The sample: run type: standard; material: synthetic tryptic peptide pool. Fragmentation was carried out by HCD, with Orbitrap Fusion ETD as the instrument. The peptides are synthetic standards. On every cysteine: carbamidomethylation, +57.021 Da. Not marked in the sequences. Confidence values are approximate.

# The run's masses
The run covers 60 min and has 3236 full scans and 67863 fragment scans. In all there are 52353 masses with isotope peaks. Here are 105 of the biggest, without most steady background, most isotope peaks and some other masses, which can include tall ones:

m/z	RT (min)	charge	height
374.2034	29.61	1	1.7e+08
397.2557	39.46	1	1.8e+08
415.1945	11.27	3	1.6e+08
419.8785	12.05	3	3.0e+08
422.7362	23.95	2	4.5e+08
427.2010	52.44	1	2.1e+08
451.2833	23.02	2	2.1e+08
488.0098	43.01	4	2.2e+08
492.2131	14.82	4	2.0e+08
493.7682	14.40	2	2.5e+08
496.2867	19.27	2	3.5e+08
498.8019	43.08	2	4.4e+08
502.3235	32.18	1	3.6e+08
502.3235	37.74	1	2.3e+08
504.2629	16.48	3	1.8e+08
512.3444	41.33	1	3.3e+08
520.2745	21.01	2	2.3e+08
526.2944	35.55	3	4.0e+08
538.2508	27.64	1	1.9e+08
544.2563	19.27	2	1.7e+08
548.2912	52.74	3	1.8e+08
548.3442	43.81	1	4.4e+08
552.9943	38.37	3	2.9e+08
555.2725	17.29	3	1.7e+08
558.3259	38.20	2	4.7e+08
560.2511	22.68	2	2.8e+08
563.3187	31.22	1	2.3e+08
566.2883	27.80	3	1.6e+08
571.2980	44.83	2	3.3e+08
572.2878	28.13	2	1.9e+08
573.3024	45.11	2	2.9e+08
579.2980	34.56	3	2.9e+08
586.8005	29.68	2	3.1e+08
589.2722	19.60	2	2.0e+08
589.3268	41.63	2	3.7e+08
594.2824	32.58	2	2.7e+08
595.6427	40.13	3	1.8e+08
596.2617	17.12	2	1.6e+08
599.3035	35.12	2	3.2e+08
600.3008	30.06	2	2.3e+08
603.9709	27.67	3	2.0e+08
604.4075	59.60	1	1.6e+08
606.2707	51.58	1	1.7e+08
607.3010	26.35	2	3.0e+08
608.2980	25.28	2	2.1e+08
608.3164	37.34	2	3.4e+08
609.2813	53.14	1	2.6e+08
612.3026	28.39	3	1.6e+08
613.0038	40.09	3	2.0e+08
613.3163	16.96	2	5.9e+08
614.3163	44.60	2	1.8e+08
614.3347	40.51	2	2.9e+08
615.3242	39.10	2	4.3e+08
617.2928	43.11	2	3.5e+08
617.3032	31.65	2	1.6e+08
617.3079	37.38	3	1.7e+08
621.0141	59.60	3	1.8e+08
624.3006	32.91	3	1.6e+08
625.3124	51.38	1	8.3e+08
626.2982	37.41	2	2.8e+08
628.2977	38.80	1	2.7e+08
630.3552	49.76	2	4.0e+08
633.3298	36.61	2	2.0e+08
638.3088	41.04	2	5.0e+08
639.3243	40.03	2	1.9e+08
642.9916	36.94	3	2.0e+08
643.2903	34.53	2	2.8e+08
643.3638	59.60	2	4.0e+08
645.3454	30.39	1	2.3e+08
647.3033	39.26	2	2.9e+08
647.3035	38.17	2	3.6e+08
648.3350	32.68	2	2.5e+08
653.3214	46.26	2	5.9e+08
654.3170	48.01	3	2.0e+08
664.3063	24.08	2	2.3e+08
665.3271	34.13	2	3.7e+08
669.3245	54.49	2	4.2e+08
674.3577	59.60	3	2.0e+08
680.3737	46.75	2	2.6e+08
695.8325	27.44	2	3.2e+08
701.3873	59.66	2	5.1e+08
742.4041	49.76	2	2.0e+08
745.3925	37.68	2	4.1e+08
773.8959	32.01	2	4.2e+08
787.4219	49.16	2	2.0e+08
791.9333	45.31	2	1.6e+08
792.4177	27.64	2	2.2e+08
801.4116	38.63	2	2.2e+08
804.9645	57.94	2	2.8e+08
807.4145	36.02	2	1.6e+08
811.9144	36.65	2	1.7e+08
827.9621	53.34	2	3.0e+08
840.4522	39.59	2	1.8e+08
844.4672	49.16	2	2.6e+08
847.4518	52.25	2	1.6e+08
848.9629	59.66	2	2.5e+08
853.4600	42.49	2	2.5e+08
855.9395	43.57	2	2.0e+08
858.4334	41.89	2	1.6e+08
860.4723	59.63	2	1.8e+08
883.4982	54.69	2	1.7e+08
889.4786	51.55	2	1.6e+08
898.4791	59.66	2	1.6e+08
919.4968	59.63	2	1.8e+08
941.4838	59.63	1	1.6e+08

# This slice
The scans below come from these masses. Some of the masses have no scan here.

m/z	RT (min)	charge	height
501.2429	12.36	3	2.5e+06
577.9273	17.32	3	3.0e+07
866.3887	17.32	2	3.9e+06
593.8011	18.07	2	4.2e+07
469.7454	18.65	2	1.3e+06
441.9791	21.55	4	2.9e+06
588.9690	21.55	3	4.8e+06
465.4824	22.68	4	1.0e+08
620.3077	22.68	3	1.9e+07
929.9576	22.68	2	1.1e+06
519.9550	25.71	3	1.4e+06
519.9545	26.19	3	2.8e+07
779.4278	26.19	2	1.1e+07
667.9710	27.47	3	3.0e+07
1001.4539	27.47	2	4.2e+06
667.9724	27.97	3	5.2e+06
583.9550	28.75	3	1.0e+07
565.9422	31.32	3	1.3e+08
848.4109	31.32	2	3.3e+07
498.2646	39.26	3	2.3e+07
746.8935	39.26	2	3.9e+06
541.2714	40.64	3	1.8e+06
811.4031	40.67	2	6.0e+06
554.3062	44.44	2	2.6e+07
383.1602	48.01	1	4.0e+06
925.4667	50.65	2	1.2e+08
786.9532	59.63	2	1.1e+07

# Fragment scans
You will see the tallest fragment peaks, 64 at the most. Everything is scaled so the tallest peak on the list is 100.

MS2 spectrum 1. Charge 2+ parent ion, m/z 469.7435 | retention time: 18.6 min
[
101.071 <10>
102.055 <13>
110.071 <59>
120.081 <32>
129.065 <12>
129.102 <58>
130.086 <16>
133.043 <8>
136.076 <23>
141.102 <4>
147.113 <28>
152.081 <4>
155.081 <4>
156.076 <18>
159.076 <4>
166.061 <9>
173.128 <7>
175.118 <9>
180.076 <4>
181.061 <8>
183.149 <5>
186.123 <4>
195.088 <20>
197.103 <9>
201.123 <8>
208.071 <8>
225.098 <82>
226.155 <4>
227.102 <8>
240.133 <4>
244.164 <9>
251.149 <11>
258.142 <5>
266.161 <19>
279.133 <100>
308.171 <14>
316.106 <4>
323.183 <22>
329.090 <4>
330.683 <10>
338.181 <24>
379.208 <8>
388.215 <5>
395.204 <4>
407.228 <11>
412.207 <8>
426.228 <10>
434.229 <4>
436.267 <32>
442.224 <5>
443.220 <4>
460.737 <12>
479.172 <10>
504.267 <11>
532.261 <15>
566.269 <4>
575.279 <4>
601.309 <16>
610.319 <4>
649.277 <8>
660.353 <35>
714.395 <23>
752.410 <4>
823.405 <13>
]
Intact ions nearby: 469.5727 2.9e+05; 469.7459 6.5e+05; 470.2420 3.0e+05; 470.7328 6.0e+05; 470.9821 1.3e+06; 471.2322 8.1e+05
Assignment: SHLGHKPY
How sure: very likely
Assigned peaks:
ion	m/z
imm. H	110.071
imm. Y	136.076
internal GH	195.088
a2	197.103
b2	225.098
internal KP	226.155
internal HL	251.149
internal HK	266.161
y2	279.133
internal HLG	308.171
internal GHK	323.183
b6²⁺	330.683
b3	338.181
b7²⁺	379.208
b4	395.204
y3	407.228
y7²⁺	426.228
internal LGHK	436.267
p-H2O²⁺	460.737
a5	504.267
b5	532.261
y5	601.309
b6	660.353
y6	714.395

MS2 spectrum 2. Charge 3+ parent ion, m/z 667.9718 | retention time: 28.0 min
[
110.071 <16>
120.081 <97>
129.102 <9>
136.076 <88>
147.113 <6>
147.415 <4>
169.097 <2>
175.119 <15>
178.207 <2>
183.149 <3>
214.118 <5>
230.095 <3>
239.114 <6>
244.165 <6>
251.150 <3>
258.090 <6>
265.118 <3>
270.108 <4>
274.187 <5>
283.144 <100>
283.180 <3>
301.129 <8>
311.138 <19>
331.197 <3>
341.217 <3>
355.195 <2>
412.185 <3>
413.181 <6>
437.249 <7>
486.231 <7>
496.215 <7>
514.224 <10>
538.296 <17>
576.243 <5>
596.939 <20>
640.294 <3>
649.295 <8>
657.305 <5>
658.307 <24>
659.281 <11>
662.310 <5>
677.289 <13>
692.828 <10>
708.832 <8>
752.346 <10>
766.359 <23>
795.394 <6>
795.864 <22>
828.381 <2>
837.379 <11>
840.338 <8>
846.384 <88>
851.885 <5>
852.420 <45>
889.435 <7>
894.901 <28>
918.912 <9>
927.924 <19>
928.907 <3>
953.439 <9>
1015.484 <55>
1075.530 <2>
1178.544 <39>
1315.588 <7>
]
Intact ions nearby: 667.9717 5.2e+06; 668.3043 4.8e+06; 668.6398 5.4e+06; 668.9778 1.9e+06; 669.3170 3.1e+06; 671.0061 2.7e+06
Assignment: FYTSSTHYYGQETYVR
How sure: near certain
Assigned peaks:
ion	m/z
imm. H	110.071
imm. F	120.081
imm. Y	136.076
y1	175.119
internal TH	239.114
internal YT	265.118
y2	274.187
a2	283.144
internal HY	301.129
b2	311.138
b3	412.185
internal SSTH	413.181
y3	437.249
y4	538.296
y10-H2O²⁺	649.295
y10²⁺	658.307
b11-H2O²⁺	659.281
y11²⁺	708.832
y12²⁺	752.346
y6	795.394
y13²⁺	795.864
y14-H2O²⁺	837.379
y14²⁺	846.384
y7	852.420
y15-H2O²⁺	918.912
y15²⁺	927.924
y8	1015.484
y9	1178.544

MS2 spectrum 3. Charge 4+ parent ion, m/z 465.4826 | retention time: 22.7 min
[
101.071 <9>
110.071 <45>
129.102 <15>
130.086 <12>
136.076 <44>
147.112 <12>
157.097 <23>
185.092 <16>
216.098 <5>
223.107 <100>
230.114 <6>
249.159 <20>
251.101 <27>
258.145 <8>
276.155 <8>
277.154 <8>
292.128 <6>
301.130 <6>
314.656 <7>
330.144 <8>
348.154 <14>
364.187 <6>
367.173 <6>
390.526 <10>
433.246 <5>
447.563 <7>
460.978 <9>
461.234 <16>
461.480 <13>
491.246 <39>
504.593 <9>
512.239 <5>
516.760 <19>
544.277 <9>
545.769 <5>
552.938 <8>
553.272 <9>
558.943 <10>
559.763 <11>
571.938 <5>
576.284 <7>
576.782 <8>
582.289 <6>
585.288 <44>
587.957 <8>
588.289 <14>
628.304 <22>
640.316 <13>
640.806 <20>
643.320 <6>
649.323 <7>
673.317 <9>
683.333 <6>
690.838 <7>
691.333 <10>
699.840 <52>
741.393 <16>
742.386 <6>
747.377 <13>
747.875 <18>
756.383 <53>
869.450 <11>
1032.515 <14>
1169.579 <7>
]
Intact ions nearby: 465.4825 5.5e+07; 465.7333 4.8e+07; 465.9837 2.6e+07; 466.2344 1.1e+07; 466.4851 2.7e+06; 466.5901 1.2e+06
Assignment: PSYLTQHYQLHSQEK
How sure: near certain
Assigned peaks:
ion	m/z
imm. Q	101.071
imm. H	110.071
y1-H2O	129.102
y1-NH3	130.086
imm. Y	136.076
y1	147.112
a2	157.097
b2	185.092
internal SQ	216.098
internal SY-CO	223.107
internal TQ	230.114
internal YL-CO	249.159
internal SY	251.101
y2-H2O	258.145
y2	276.155
internal YL	277.154
internal YQ	292.128
internal HY	301.130
y5²⁺	314.656
b3-H2O	330.144
b3	348.154
internal SYL	364.187
internal TQH	367.173
y9³⁺	390.526
a4	433.246
p-H2O⁴⁺	460.978
b4	461.234
y4	491.246
y12³⁺	504.593
y8²⁺	516.760
b5-H2O	544.277
y13³⁺	558.943
b9²⁺	559.763
y9-H2O²⁺	576.284
y9-NH3²⁺	576.782
y9²⁺	585.288
y14³⁺	587.957
y14³⁺ iso1	588.289
y5	628.304
y10-H2O²⁺	640.316
y10-NH3²⁺	640.806
y10²⁺	649.323
b6-NH3	673.317
y11-H2O²⁺	690.838
y11-NH3²⁺	691.333
y11²⁺	699.840
y6	741.393
y6 iso1	742.386
y12-H2O²⁺	747.377
y12-NH3²⁺	747.875
y12²⁺	756.383
y7	869.450
y8	1032.515
y9	1169.579

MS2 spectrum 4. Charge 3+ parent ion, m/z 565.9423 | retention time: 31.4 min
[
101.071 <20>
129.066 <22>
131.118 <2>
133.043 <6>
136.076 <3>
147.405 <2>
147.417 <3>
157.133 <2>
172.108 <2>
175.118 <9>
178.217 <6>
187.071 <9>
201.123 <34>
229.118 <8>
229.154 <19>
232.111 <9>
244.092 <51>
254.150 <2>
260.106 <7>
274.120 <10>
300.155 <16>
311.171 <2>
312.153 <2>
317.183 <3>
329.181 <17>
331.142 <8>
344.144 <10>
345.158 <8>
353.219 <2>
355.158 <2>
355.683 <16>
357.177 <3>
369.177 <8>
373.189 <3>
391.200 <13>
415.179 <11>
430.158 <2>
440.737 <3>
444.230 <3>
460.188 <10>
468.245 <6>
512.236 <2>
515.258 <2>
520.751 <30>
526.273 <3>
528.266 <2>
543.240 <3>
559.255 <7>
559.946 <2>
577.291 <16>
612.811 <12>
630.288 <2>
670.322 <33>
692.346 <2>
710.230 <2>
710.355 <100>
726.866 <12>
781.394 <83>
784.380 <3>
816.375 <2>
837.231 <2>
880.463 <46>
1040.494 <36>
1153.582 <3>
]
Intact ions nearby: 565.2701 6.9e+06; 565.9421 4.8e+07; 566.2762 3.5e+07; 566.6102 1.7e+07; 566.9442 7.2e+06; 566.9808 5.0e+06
Assignment: GADIDALCVAPSHVDR
How sure: near certain
Assigned peaks:
ion	m/z
a2	101.071
b2	129.066
imm. C(cam)	133.043
y1	175.118
internal AD	187.071
internal DI-CO	201.123
internal DI	229.118
internal CV-CO	232.111
b3	244.092
internal CV	260.106
internal LC	274.120
internal ADI	300.155
a4	329.181
internal CVA	331.142
internal DID	344.144
internal ALC	345.158
y6²⁺	355.683
b4	357.177
internal LCV	373.189
y7²⁺	391.200
internal ADID	415.179
y8²⁺	440.737
internal ALCV	444.230
internal DALC	460.188
y9-NH3²⁺	512.236
y9²⁺	520.751
y4	526.273
b6	543.240
y10²⁺	577.291
y11²⁺	612.811
y12²⁺	670.322
y6-H2O	692.346
y6	710.355
y13²⁺	726.866
y7	781.394
y14²⁺	784.380
y8	880.463
y9	1040.494
y10	1153.582

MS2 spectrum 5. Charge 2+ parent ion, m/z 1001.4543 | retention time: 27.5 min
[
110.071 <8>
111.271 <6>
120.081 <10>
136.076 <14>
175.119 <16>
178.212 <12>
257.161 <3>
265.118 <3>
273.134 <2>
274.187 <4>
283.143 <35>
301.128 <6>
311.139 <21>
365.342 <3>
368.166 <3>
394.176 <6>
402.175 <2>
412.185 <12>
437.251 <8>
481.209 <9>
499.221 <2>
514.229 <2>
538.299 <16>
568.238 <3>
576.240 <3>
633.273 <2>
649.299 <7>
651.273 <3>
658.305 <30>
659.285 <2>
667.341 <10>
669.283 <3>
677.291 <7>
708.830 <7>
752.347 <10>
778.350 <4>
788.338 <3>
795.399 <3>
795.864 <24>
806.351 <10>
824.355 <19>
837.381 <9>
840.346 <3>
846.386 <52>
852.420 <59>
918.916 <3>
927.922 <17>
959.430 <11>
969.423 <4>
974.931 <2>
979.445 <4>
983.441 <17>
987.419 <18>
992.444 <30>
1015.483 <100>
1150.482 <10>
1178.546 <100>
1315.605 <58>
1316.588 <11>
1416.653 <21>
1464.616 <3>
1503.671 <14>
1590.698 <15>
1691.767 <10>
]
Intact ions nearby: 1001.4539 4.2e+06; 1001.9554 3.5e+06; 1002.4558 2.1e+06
Same neutral mass as scan 2, at another charge and at about the same time. Shared peaks include that scan's y8, y9, y10²⁺, y11²⁺, y12²⁺, y13²⁺, y14²⁺ and y15²⁺.
Assignment: FYTSSTHYYGQETYVR
How sure: near certain
Assigned peaks:
ion	m/z
imm. H	110.071
imm. F	120.081
imm. Y	136.076
y1	175.119
y2-NH3	257.161
internal YT	265.118
internal HY-CO	273.134
y2	274.187
a2	283.143
internal HY	301.128
b2	311.139
b3-H2O	394.176
internal THY	402.175
b3	412.185
y3	437.251
b4-H2O	481.209
b4	499.221
y4	538.299
b5-H2O	568.238
y10-H2O²⁺	649.299
y10²⁺	658.305
b11-H2O²⁺	659.285
y5	667.341
b6-H2O	669.283
y11²⁺	708.830
y12²⁺	752.347
y6	795.399
y13²⁺	795.864
b7-H2O	806.351
b7	824.355
y14-H2O²⁺	837.381
y14²⁺	846.386
y7	852.420
y15-H2O²⁺	918.916
y15²⁺	927.922
a8	959.430
b8	987.419
p-H2O²⁺	992.444
y8	1015.483
b9	1150.482
y9	1178.546
y10	1315.605
y10 iso1	1316.588
y11	1416.653
b12	1464.616
y14	1691.767

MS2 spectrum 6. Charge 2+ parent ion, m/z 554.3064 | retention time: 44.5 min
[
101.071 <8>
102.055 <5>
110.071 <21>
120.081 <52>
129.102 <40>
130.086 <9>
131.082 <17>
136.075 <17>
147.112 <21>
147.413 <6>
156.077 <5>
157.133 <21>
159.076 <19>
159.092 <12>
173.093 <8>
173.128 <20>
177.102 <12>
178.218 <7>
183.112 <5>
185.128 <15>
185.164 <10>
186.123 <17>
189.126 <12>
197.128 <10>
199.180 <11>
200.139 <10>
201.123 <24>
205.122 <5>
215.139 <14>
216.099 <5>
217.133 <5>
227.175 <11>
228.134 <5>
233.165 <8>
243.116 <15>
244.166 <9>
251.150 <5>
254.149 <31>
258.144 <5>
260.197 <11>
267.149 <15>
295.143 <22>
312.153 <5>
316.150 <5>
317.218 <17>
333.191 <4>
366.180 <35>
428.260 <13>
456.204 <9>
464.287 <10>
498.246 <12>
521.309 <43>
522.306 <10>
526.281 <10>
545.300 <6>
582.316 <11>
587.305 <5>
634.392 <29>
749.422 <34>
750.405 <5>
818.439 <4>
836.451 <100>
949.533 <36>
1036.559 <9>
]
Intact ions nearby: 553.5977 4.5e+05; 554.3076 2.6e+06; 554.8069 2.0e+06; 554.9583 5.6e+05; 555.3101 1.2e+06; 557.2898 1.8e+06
Assignment: ASLSDIGFGKL
How sure: near certain
Assigned peaks:
ion	m/z
imm. F	120.081
a2	131.082
b2	159.076
internal SL-CO	173.128
internal SL-H2O	183.112
internal GK	186.123
internal SL	201.123
a3	244.166
b3-H2O	254.149
y2	260.197
internal LSD	316.150
y3	317.218
internal FGK	333.191
y4	464.287
y5	521.309
y5 iso1	522.306
p-H2O²⁺	545.300
b6	587.305
y6	634.392
y7	749.422
y8-H2O	818.439
y8	836.451
y9	949.533
y10	1036.559

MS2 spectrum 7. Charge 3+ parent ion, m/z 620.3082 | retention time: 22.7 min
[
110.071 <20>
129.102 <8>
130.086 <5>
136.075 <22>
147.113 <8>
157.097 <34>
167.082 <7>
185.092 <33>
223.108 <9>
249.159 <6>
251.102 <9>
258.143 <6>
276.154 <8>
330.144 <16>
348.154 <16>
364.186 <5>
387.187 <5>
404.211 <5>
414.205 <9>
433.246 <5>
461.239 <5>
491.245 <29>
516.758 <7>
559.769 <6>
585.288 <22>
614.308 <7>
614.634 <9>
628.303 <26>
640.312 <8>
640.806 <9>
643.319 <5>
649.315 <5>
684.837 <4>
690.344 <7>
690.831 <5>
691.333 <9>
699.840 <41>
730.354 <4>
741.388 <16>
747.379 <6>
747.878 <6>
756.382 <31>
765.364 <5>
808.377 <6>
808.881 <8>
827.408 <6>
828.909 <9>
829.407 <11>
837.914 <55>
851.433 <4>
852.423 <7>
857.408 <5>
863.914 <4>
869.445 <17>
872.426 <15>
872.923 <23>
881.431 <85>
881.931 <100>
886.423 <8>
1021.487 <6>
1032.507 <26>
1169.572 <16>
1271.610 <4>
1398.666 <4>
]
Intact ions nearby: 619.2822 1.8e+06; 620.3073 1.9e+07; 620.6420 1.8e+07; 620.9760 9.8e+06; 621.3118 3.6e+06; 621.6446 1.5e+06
Same neutral mass as scan 3, at another charge and at about the same time. The peaks in common include that scan's y7, y8, y8²⁺, y9, y9²⁺, y10²⁺, y11²⁺ and y12²⁺.
Assignment: PSYLTQHYQLHSQEK
How sure: near certain
Assigned peaks:
ion	m/z
imm. H	110.071
y1-H2O	129.102
y1-NH3	130.086
imm. Y	136.075
y1	147.113
a2	157.097
b2-H2O	167.082
b2	185.092
internal SY-CO	223.108
internal SY	251.102
y2-H2O	258.143
y2	276.154
b3-H2O	330.144
b3	348.154
internal SYL	364.186
y3-NH3	387.187
y3	404.211
b7²⁺	414.205
a4	433.246
b4	461.239
y4	491.245
y8²⁺	516.758
b9²⁺	559.769
y9²⁺	585.288
p-H2O³⁺	614.308
p-NH3³⁺	614.634
y5	628.303
y10-H2O²⁺	640.312
y10-NH3²⁺	640.806
y10²⁺	649.315
b11²⁺	684.837
b6	690.344
y11-H2O²⁺	690.831
y11-NH3²⁺	691.333
y11²⁺	699.840
y6	741.388
y12-H2O²⁺	747.379
y12-H2O²⁺ iso1	747.878
y12²⁺	756.382
b7	827.408
y13-H2O²⁺	828.909
y13-NH3²⁺	829.407
y13²⁺	837.914
y7-H2O	851.433
y7-NH3	852.423
y7	869.445
y14-H2O²⁺	872.426
y14-NH3²⁺	872.923
y14²⁺	881.431
y14²⁺ iso1	881.931
y8	1032.507
y9	1169.572
y11	1398.666

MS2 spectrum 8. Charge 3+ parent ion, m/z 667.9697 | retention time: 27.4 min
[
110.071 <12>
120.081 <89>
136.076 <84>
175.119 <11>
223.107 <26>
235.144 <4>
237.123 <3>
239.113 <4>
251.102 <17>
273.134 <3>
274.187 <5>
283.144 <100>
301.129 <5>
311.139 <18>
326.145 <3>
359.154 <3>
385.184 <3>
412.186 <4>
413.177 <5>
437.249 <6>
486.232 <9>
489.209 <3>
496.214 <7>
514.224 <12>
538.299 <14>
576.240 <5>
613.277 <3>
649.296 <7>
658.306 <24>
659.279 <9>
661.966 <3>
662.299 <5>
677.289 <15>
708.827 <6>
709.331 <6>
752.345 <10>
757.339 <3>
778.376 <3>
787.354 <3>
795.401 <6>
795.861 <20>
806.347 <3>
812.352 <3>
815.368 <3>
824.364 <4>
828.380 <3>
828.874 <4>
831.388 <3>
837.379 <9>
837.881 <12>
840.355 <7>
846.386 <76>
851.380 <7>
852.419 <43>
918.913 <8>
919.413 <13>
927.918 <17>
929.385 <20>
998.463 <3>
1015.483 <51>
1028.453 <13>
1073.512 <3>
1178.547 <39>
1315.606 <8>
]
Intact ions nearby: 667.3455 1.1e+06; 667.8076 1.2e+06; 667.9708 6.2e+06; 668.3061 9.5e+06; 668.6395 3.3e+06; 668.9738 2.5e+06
Same precursor as scan 2. Shared peaks include that scan's y8, y9, y10²⁺, y11²⁺, y12²⁺, y13²⁺, y14²⁺ and y15²⁺.
Assignment: FYTSSTHYYGQETYVR
How sure: near certain
Assigned peaks:
ion	m/z
imm. H	110.071
imm. F	120.081
imm. Y	136.076
y1	175.119
internal TH	239.113
internal HY-CO	273.134
y2	274.187
a2	283.144
internal HY	301.129
b2	311.139
internal STH	326.145
internal QET	359.154
b3	412.186
internal SSTH	413.177
y3	437.249
internal STHY	489.209
y4	538.299
y10-H2O²⁺	649.296
y10²⁺	658.306
b11-H2O²⁺	659.279
p-H2O³⁺	661.966
p-NH3³⁺	662.299
y11²⁺	708.827
y11²⁺ iso1	709.331
y12²⁺	752.345
y6-NH3	778.376
y13-NH3²⁺	787.354
y6	795.401
y13²⁺	795.861
b7-H2O	806.347
b7	824.364
y14-H2O²⁺	837.379
y14-H2O²⁺ iso1	837.881
y14²⁺	846.386
y7	852.419
y15-H2O²⁺	918.913
y15-NH3²⁺	919.413
y15²⁺	927.918
y8-NH3	998.463
y8	1015.483
y9	1178.547
y10	1315.606

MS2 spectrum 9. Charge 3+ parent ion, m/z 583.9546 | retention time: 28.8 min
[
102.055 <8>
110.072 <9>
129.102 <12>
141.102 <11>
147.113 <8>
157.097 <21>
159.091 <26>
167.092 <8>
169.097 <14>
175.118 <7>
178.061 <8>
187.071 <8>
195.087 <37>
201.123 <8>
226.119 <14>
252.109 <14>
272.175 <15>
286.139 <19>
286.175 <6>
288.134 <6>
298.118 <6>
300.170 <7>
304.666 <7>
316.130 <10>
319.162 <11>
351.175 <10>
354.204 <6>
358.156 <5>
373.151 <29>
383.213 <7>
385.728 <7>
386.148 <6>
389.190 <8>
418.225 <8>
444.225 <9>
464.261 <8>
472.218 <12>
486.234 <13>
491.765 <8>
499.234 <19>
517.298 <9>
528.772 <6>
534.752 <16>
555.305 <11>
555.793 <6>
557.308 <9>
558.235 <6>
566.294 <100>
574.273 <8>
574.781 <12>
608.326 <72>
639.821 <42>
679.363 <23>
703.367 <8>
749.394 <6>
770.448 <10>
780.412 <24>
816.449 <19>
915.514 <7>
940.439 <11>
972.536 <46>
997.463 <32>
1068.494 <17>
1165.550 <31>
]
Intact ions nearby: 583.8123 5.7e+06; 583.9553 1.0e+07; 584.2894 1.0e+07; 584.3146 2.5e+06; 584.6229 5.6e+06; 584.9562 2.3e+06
Assignment: VGEWLPAGCTAPQHAR
How sure: near certain
Assigned peaks:
ion	m/z
imm. E	102.055
imm. H	110.072
a2	129.102
internal PA-CO	141.102
b2	157.097
imm. W	159.091
internal PA	169.097
y1	175.118
internal GE	187.071
internal PQ	226.119
internal WL-CO	272.175
b3	286.139
internal EW-CO	288.134
internal EW-H2O	298.118
internal WL	300.170
y5²⁺	304.666
internal EW	316.130
internal GEW	373.151
y3	383.213
internal PAGC	386.148
a4	444.225
b4	472.218
internal GEWL	486.234
y9²⁺	499.234
y10²⁺	534.752
internal PAGCTA	558.235
y11-H2O²⁺	574.273
y5	608.326
y12²⁺	639.821
y6	679.363
y7	780.412
y8	940.439
y9	997.463
y10	1068.494
y11	1165.550

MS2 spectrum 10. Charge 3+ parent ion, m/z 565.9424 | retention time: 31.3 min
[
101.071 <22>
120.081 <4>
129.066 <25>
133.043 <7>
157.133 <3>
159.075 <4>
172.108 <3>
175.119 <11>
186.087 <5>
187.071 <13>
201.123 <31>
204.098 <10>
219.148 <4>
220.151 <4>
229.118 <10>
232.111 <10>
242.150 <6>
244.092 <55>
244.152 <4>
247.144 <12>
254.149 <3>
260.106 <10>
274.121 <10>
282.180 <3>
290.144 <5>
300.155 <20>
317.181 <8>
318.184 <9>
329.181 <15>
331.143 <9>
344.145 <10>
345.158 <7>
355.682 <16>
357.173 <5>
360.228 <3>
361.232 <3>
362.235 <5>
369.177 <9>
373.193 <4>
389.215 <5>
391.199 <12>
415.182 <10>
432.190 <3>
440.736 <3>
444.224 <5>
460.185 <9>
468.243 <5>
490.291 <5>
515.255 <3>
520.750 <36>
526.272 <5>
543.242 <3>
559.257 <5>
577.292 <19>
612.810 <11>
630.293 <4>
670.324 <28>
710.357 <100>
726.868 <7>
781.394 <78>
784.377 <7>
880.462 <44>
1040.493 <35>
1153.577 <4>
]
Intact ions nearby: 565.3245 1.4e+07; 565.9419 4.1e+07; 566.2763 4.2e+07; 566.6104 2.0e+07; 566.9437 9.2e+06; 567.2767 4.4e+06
The same precursor as scan 4 and at about the same time. Shared peaks include scan 4's y9, y9²⁺, y10, y10²⁺, y11²⁺, y12²⁺, y13²⁺ and y14²⁺.
Assignment: GADIDALCVAPSHVDR
How sure: near certain
Assigned peaks:
ion	m/z
a2	101.071
b2	129.066
imm. C(cam)	133.043
internal AD-CO	159.075
y1	175.119
internal AD	187.071
internal DI-CO	201.123
internal DI	229.118
internal CV-CO	232.111
b3	244.092
internal CV	260.106
internal LC	274.121
y2	290.144
internal ADI	300.155
a4	329.181
internal CVA	331.143
internal DID	344.145
internal ALC	345.158
y6²⁺	355.682
b4	357.173
internal LCV	373.193
y3	389.215
y7²⁺	391.199
internal ADID	415.182
y8²⁺	440.736
internal ALCV	444.224
internal DALC	460.185
y9²⁺	520.750
y4	526.272
b6	543.242
y10²⁺	577.292
y11²⁺	612.810
y12²⁺	670.324
y6	710.357
y13²⁺	726.868
y7	781.394
y14²⁺	784.377
y8	880.462
y9	1040.493
y10	1153.577

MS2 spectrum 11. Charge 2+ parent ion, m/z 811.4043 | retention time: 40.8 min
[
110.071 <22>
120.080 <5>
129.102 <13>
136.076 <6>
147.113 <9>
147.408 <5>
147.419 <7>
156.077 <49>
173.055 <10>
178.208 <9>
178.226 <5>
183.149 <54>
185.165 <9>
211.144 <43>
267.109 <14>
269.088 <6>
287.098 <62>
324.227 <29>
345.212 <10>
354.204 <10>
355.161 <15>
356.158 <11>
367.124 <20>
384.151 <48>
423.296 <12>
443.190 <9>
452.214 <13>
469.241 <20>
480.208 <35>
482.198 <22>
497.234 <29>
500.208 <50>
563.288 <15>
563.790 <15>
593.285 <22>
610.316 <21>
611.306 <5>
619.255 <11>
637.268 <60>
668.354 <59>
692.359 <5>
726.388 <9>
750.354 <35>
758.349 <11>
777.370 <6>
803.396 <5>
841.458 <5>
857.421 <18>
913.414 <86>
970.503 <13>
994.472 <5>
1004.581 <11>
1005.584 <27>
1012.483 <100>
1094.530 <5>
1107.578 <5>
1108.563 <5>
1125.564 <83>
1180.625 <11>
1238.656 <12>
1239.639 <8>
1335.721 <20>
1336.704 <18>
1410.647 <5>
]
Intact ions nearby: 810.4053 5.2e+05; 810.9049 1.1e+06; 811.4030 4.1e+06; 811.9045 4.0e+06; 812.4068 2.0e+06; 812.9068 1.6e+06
Assignment: DGNPIIVYLHGSAEH
How sure: near certain
Assigned peaks:
ion	m/z
imm. H	110.071
imm. Y	136.076
y1	156.077
b2	173.055
internal PI-CO	183.149
internal PI	211.144
y2-H2O	267.109
b3-H2O	269.088
b3	287.098
internal PII	324.227
y3	356.158
b4-NH3	367.124
b4	384.151
internal PIIV	423.296
y4	443.190
a5	469.241
b5-NH3	480.208
y5-H2O	482.198
b5	497.234
y5	500.208
y10²⁺	563.288
y10²⁺ iso1	563.790
b6-NH3	593.285
b6	610.316
y6-H2O	619.255
y6	637.268
y12²⁺	668.354
b7-NH3	692.359
y7	750.354
y8	913.414
y9-H2O	994.472
y9	1012.483
y10	1125.564
y11	1238.656
y11 iso1	1239.639

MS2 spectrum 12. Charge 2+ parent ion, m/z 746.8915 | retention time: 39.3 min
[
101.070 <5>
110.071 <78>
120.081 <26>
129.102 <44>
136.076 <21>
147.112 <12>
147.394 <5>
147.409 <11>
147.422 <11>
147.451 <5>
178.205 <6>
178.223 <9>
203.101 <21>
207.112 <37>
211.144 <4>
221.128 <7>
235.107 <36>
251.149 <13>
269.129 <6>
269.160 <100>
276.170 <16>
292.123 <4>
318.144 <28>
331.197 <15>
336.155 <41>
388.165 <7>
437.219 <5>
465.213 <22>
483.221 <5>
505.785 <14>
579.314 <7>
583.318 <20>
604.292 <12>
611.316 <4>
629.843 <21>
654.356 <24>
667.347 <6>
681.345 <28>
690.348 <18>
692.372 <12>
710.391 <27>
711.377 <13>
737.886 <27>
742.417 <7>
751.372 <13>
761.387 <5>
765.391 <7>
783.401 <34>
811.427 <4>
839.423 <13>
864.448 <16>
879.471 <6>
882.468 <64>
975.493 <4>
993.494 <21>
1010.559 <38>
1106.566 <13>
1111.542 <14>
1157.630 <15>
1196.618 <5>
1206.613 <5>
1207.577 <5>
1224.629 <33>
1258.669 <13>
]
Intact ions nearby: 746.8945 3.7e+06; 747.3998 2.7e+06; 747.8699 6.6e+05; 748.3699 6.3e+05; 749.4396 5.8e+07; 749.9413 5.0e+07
Assignment: AYTFKVEASNLHL
How sure: near certain
Assigned peaks:
ion	m/z
imm. H	110.071
imm. F	120.081
imm. Y	136.076
a2	207.112
b2	235.107
y2-H2O	251.149
y2	269.160
internal FK	276.170
b3-H2O	318.144
b3	336.155
b4-H2O	465.213
b4	483.221
y9²⁺	505.785
y10²⁺	579.314
y5	583.318
b5	611.316
y11²⁺	629.843
y6	654.356
b12²⁺	681.345
b6-H2O	692.372
b6	710.391
y12²⁺	711.377
p-H2O²⁺	737.886
y7-H2O	765.391
y7	783.401
a7	811.427
b7	839.423
y8-H2O	864.448
y8	882.468
y9	1010.559
b10	1111.542
y10	1157.630
a11	1196.618
b11-H2O	1206.613
b11	1224.629
y11	1258.669

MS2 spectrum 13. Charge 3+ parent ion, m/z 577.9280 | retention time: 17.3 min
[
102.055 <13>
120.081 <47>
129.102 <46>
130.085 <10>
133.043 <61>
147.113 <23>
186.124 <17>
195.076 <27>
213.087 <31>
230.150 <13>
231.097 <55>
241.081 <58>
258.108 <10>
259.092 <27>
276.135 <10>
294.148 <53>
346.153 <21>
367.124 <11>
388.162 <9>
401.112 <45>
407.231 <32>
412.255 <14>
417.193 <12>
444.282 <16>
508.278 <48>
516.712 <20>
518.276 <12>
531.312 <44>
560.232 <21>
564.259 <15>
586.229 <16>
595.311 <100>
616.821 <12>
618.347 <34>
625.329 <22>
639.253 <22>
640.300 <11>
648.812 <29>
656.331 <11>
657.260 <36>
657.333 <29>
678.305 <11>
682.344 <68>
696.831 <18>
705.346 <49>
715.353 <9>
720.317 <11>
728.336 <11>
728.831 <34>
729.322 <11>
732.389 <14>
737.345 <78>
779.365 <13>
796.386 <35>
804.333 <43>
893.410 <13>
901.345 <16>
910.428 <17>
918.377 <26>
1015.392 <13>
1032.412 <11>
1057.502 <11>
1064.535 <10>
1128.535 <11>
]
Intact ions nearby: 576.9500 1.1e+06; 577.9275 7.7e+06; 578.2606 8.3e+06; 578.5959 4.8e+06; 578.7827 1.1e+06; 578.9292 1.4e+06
Assignment: EECGKAFNNSSTLM(ox)K
How sure: near certain
Assigned peaks:
ion	m/z
a1	102.055
imm. F	120.081
y1-H2O	129.102
y1-NH3	130.085
imm. C(cam)	133.043
y1	147.113
internal GK	186.124
y2-CH4SO	230.150
a2	231.097
b2-H2O	241.081
b2	259.092
y2-H2O	276.135
y2	294.148
internal CGK	346.153
b3-H2O	401.112
y3	407.231
internal CGKA	417.193
y4-CH4SO	444.282
y4	508.278
b9-H2O²⁺	516.712
y5-CH4SO	531.312
b10-H2O²⁺	560.232
b5-H2O	586.229
y5	595.311
y6-CH4SO	618.347
y12-CH4SO²⁺	625.329
y12-NH3²⁺	648.812
b6-H2O	657.260
y12²⁺	657.333
y6	682.344
y13-CH4SO²⁺	705.346
y13-H2O²⁺	728.336
y13-NH3²⁺	728.831
y13-NH3²⁺ iso1	729.322
y7-CH4SO	732.389
y13²⁺	737.345
y7-NH3	779.365
y7	796.386
b7-H2O	804.333
y8-NH3	893.410
y8	910.428
b8-H2O	918.377
b9-H2O	1032.412
y9	1057.502
y10-CH4SO	1064.535
y10	1128.535

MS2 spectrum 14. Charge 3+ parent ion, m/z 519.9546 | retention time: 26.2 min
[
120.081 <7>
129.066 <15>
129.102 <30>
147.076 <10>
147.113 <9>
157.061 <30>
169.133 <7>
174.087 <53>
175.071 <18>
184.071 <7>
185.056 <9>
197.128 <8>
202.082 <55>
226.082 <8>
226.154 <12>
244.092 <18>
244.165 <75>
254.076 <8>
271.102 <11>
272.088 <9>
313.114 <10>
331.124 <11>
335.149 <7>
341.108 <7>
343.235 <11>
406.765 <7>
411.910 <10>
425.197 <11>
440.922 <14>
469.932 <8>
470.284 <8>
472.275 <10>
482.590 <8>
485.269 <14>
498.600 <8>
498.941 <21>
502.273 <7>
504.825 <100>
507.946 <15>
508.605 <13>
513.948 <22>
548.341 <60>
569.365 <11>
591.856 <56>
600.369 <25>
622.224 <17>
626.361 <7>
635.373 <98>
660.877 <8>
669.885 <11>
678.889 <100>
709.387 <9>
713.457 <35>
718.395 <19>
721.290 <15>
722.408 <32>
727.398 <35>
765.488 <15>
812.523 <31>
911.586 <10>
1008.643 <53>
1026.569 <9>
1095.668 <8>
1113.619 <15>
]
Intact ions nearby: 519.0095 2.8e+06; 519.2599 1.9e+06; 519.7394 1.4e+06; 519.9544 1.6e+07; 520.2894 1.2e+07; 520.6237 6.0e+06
Assignment: NSSSSSPVVLKEVPK
How sure: near certain
Assigned peaks:
ion	m/z
y1-H2O	129.102
internal SS-CO	147.076
y1	147.113
internal SS-H2O	157.061
internal PV-CO	169.133
a2	174.087
internal SS	175.071
b2-H2O	184.071
b2-NH3	185.056
internal PV	197.128
b2	202.082
y2-H2O	226.154
y2	244.165
b3-H2O	271.102
b3-NH3	272.088
y3	343.235
y7²⁺	406.765
y4	472.275
y9²⁺	504.825
p-H2O³⁺	513.948
y10²⁺	548.341
y11²⁺	591.856
y5	600.369
y12²⁺	635.373
y13-H2O²⁺	669.885
y13²⁺	678.889
y6	713.457
y14²⁺	722.408
y7	812.523
y8	911.586
y9	1008.643
y10	1095.668

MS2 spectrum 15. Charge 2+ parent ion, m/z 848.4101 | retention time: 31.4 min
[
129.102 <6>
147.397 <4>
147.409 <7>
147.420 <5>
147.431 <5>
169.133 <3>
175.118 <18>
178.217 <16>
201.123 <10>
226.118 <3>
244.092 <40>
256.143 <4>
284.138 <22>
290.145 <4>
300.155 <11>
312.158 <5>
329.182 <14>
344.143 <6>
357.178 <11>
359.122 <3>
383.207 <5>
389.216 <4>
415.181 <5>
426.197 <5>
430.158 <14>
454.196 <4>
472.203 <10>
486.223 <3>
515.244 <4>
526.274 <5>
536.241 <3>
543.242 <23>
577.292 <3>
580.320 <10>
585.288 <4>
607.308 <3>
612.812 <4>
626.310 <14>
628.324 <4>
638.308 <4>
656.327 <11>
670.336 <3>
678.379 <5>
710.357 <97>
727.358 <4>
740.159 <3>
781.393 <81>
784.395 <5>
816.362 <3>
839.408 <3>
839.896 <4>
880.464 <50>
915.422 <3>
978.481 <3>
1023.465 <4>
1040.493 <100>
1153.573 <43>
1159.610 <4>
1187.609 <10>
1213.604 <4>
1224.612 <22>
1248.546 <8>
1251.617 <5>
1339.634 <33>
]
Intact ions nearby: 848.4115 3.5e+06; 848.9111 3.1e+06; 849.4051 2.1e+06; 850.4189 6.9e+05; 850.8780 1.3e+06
Same neutral mass as scan 10, in a different charge state and at about the same time. The peaks in common include that scan's y4, y6, y7, y8, y9, y10, y10²⁺ and y11²⁺.
Assignment: GADIDALCVAPSHVDR
How sure: near certain
Assigned peaks:
ion	m/z
y1	175.118
b3	244.092
y2	290.145
internal ADI	300.155
a4	329.182
internal DID	344.143
b4	357.178
y3	389.216
internal ADID	415.181
b5-H2O	454.196
b5	472.203
a6	515.244
y4	526.274
internal PSHVD	536.241
b6	543.242
y10²⁺	577.292
y11²⁺	612.812
a7	628.324
b7-H2O	638.308
b7	656.327
y6	710.357
y7	781.393
b8	816.362
p-H2O²⁺	839.408
p-NH3²⁺	839.896
y8	880.464
b9	915.422
y9-NH3	1023.465
y9	1040.493
y10	1153.573
y11	1224.612
y12	1339.634

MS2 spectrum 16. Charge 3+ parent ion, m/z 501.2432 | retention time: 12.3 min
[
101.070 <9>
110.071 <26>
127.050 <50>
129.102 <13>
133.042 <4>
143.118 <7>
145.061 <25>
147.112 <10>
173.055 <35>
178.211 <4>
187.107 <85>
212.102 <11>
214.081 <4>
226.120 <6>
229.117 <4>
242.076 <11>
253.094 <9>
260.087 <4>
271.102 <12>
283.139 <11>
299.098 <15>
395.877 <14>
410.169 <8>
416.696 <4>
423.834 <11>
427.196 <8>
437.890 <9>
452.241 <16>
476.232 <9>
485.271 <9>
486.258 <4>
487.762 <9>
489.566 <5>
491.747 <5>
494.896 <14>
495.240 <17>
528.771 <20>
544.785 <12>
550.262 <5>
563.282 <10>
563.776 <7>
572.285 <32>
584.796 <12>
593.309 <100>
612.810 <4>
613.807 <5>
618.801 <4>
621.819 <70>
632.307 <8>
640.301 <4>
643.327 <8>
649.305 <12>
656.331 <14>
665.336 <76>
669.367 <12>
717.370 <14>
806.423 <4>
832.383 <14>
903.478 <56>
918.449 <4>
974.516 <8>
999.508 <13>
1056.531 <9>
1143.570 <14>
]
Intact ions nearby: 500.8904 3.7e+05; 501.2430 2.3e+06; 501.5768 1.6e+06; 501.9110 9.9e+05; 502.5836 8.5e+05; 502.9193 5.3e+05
Assignment: GDSGPNAPHRTPQPA
How sure: near certain
Assigned peaks:
ion	m/z
imm. Q	101.070
imm. H	110.071
a2	145.061
b2	173.055
y2	187.107
internal PN	212.102
internal PQ	226.120
b3-H2O	242.076
b3	260.087
internal PNA	283.139
b4-H2O	299.098
y8²⁺	452.241
y9²⁺	487.762
y10²⁺	544.785
y11-NH3²⁺	584.796
y11²⁺	593.309
y12-H2O²⁺	612.810
y12²⁺	621.819
b13-H2O²⁺	649.305
y13-H2O²⁺	656.331
y13²⁺	665.336
y6	669.367
internal PHRTPQ	717.370
y7	806.423
y8	903.478
y9	974.516

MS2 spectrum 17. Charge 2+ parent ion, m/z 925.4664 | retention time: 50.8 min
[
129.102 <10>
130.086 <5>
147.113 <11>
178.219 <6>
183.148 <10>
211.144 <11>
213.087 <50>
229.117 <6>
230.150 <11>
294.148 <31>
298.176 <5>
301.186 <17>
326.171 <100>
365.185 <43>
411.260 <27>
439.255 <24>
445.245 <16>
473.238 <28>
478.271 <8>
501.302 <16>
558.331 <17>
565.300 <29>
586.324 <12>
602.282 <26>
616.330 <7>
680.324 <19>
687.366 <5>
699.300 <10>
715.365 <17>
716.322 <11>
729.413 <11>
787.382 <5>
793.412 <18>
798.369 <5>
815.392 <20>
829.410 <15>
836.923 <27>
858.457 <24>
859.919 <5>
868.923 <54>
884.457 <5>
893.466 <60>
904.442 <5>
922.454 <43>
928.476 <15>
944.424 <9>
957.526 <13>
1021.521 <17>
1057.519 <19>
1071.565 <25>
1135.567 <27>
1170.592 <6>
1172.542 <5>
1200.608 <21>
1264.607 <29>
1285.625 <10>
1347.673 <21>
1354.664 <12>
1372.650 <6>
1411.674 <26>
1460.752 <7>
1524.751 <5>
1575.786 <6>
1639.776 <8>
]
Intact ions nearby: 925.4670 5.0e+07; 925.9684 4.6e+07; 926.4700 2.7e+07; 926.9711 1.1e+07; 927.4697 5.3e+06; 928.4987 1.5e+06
Assignment: IPDLFENVELDSIAM(ox)K
How sure: near certain
Assigned peaks:
ion	m/z
y1-H2O	129.102
y1-NH3	130.086
y1	147.113
a2	183.148
b2	211.144
internal PD	213.087
internal DL	229.117
y2-CH4SO	230.150
y2	294.148
a3	298.176
y3-CH4SO	301.186
b3	326.171
y3	365.185
a4	411.260
b4	439.255
internal PDLF	473.238
y4	478.271
y5-CH4SO	501.302
a5	558.331
y5	565.300
b5	586.324
internal PDLFE	602.282
y6-CH4SO	616.330
y6	680.324
a6	687.366
b6	715.365
internal PDLFEN	716.322
y7-CH4SO	729.413
y7	793.412
b7	829.410
y15-CH4SO²⁺	836.923
y8-CH4SO	858.457
y15-H2O²⁺	859.919
y15²⁺	868.923
p-CH4SO²⁺	893.466
y8-H2O	904.442
y8	922.454
b8	928.476
y9-CH4SO	957.526
y9	1021.521
b9	1057.519
y10-CH4SO	1071.565
y10	1135.567
b10	1170.592
y11-CH4SO	1200.608
y11	1264.607
b11	1285.625
y12-CH4SO	1347.673
b12	1372.650
y12	1411.674
y13-CH4SO	1460.752
y13	1524.751
y14-CH4SO	1575.786
y14	1639.776

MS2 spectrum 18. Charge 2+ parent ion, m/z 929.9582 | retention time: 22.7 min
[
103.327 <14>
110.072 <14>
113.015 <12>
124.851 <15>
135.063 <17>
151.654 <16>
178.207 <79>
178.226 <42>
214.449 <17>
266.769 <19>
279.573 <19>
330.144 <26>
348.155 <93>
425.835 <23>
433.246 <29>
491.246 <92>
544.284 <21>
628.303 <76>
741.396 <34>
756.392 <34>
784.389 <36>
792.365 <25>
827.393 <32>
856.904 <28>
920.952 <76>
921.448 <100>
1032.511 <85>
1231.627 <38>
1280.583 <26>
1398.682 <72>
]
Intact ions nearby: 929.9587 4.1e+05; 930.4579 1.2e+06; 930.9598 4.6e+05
The same neutral mass as scan 3, in a different charge state and at about the same time. Shared peaks include scan 3's b3, y4, y5, y6, y8 and y12²⁺.
Assignment: PSYLTQHYQLHSQEK
How sure: near certain
Assigned peaks:
ion	m/z
imm. H	110.072
b3-H2O	330.144
b3	348.155
y4	491.246
b5-H2O	544.284
y5	628.303
y6	741.396
y12²⁺	756.392
b13²⁺	792.365
b7	827.393
b14²⁺	856.904
p-H2O²⁺	920.952
p-NH3²⁺	921.448
y8	1032.511
b10	1231.627
y10-NH3	1280.583
y11	1398.682

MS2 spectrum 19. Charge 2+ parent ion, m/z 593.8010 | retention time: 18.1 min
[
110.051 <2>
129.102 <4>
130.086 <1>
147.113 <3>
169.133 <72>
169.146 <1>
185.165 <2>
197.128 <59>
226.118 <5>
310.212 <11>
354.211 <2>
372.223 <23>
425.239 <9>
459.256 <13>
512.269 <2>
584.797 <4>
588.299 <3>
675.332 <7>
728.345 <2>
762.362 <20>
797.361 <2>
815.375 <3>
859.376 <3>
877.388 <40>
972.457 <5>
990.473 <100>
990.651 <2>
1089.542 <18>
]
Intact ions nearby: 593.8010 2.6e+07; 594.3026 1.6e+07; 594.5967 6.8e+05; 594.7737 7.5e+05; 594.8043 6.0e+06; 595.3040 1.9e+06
Assignment: PVLDSSESPQK
How sure: near certain
Assigned peaks:
ion	m/z
y1-H2O	129.102
y1-NH3	130.086
y1	147.113
a2	169.133
b2	197.128
internal PQ	226.118
b3	310.212
y3-H2O	354.211
y3	372.223
b4	425.239
y4	459.256
b5	512.269
p-H2O²⁺	584.797
y5	588.299
y6	675.332
b7	728.345
y7	762.362
b8-H2O	797.361
b8	815.375
y8-H2O	859.376
y8	877.388
y9-H2O	972.457
y9	990.473
y10	1089.542

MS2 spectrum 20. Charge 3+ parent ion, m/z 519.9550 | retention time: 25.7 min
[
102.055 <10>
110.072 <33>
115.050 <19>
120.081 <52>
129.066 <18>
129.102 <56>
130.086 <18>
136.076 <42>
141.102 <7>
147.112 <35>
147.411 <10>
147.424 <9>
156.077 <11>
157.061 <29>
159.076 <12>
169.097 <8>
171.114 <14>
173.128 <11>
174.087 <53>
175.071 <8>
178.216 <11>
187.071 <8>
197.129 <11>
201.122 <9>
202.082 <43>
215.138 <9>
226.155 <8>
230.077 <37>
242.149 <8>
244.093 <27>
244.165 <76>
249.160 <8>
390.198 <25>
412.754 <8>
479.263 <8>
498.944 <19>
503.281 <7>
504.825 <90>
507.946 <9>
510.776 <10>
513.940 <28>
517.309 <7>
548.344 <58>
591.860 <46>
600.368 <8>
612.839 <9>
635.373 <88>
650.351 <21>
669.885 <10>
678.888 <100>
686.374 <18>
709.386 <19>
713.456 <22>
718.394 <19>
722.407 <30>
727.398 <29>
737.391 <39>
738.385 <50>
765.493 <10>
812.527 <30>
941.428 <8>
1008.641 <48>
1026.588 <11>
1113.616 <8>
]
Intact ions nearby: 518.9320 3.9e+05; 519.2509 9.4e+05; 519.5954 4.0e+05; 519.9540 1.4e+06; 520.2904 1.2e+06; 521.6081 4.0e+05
Same precursor as scan 14 and at about the same time. Shared peaks include scan 14's y7, y9, y9²⁺, y10²⁺, y11²⁺, y12²⁺, y13²⁺ and y14²⁺.
Assignment: NSSSSSPVVLKEVPK
How sure: near certain
Assigned peaks:
ion	m/z
imm. E	102.055
y1-H2O	129.102
y1-NH3	130.086
y1	147.112
internal SS-H2O	157.061
a2	174.087
internal SS	175.071
internal PV	197.129
b2	202.082
y2-H2O	226.155
y2	244.165
y9²⁺	504.825
p-H2O³⁺	513.940
y10²⁺	548.344
y11²⁺	591.860
y5	600.368
y12²⁺	635.373
y13-H2O²⁺	669.885
y13²⁺	678.888
y6	713.456
y14²⁺	722.407
y7	812.527
y9	1008.641

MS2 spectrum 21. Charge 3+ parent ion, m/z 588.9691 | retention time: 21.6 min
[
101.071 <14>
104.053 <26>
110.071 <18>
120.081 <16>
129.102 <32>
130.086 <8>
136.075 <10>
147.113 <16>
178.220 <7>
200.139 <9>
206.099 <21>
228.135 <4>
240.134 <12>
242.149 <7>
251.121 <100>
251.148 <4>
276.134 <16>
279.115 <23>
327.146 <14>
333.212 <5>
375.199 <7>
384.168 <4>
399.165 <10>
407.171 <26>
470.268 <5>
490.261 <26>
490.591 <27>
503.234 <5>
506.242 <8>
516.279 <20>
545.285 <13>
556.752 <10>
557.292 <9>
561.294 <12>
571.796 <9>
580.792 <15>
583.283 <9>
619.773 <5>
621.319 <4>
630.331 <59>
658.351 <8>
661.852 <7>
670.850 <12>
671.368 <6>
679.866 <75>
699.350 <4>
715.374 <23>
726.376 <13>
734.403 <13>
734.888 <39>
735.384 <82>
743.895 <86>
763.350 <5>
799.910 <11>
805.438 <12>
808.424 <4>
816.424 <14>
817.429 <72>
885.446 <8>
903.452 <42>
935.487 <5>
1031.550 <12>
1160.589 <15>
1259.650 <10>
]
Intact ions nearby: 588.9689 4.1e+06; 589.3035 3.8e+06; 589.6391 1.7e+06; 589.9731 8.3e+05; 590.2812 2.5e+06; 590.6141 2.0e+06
Assignment: MFQVVEKSTGTSHSVK
How sure: near certain
Assigned peaks:
ion	m/z
imm. Q	101.071
imm. M	104.053
imm. H	110.071
imm. F	120.081
y1-H2O	129.102
y1-NH3	130.086
y1	147.113
internal QV-CO	200.139
internal QV	228.135
a2	251.121
internal FQ	276.134
b2	279.115
y3	333.212
internal FQV	375.199
b3	407.171
y4	470.268
b4	506.242
y10²⁺	516.279
y15³⁺	545.285
y11-H2O²⁺	571.796
y11²⁺	580.792
y12-H2O²⁺	621.319
y12²⁺	630.331
y6	658.351
y13²⁺	679.866
y7	715.374
y14-H2O²⁺	734.888
y14-NH3²⁺	735.384
y14²⁺	743.895
y15-H2O²⁺	808.424
y8	816.424
y15²⁺	817.429
y9-H2O	885.446
y9	903.452
y10	1031.550
y11	1160.589
y12	1259.650

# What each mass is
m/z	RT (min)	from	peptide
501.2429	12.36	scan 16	GDSGPNAPHRTPQPA
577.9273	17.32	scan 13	EECGKAFNNSSTLM(ox)K
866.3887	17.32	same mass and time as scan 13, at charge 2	EECGKAFNNSSTLM(ox)K
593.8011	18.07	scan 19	PVLDSSESPQK
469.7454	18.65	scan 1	SHLGHKPY
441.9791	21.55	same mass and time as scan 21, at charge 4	MFQVVEKSTGTSHSVK
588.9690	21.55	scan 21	MFQVVEKSTGTSHSVK
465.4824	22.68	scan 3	PSYLTQHYQLHSQEK
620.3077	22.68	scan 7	PSYLTQHYQLHSQEK
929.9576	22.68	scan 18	PSYLTQHYQLHSQEK
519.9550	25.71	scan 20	NSSSSSPVVLKEVPK
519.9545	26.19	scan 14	NSSSSSPVVLKEVPK
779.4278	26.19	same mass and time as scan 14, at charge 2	NSSSSSPVVLKEVPK
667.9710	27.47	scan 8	FYTSSTHYYGQETYVR
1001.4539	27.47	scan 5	FYTSSTHYYGQETYVR
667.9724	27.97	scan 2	FYTSSTHYYGQETYVR
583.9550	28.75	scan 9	VGEWLPAGCTAPQHAR
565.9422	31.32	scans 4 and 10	GADIDALCVAPSHVDR
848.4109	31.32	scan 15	GADIDALCVAPSHVDR
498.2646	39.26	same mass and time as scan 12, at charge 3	AYTFKVEASNLHL
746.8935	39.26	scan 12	AYTFKVEASNLHL
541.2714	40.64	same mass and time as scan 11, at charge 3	DGNPIIVYLHGSAEH
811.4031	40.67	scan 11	DGNPIIVYLHGSAEH
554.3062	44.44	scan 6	ASLSDIGFGKL
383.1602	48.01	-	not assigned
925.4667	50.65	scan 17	IPDLFENVELDSIAM(ox)K
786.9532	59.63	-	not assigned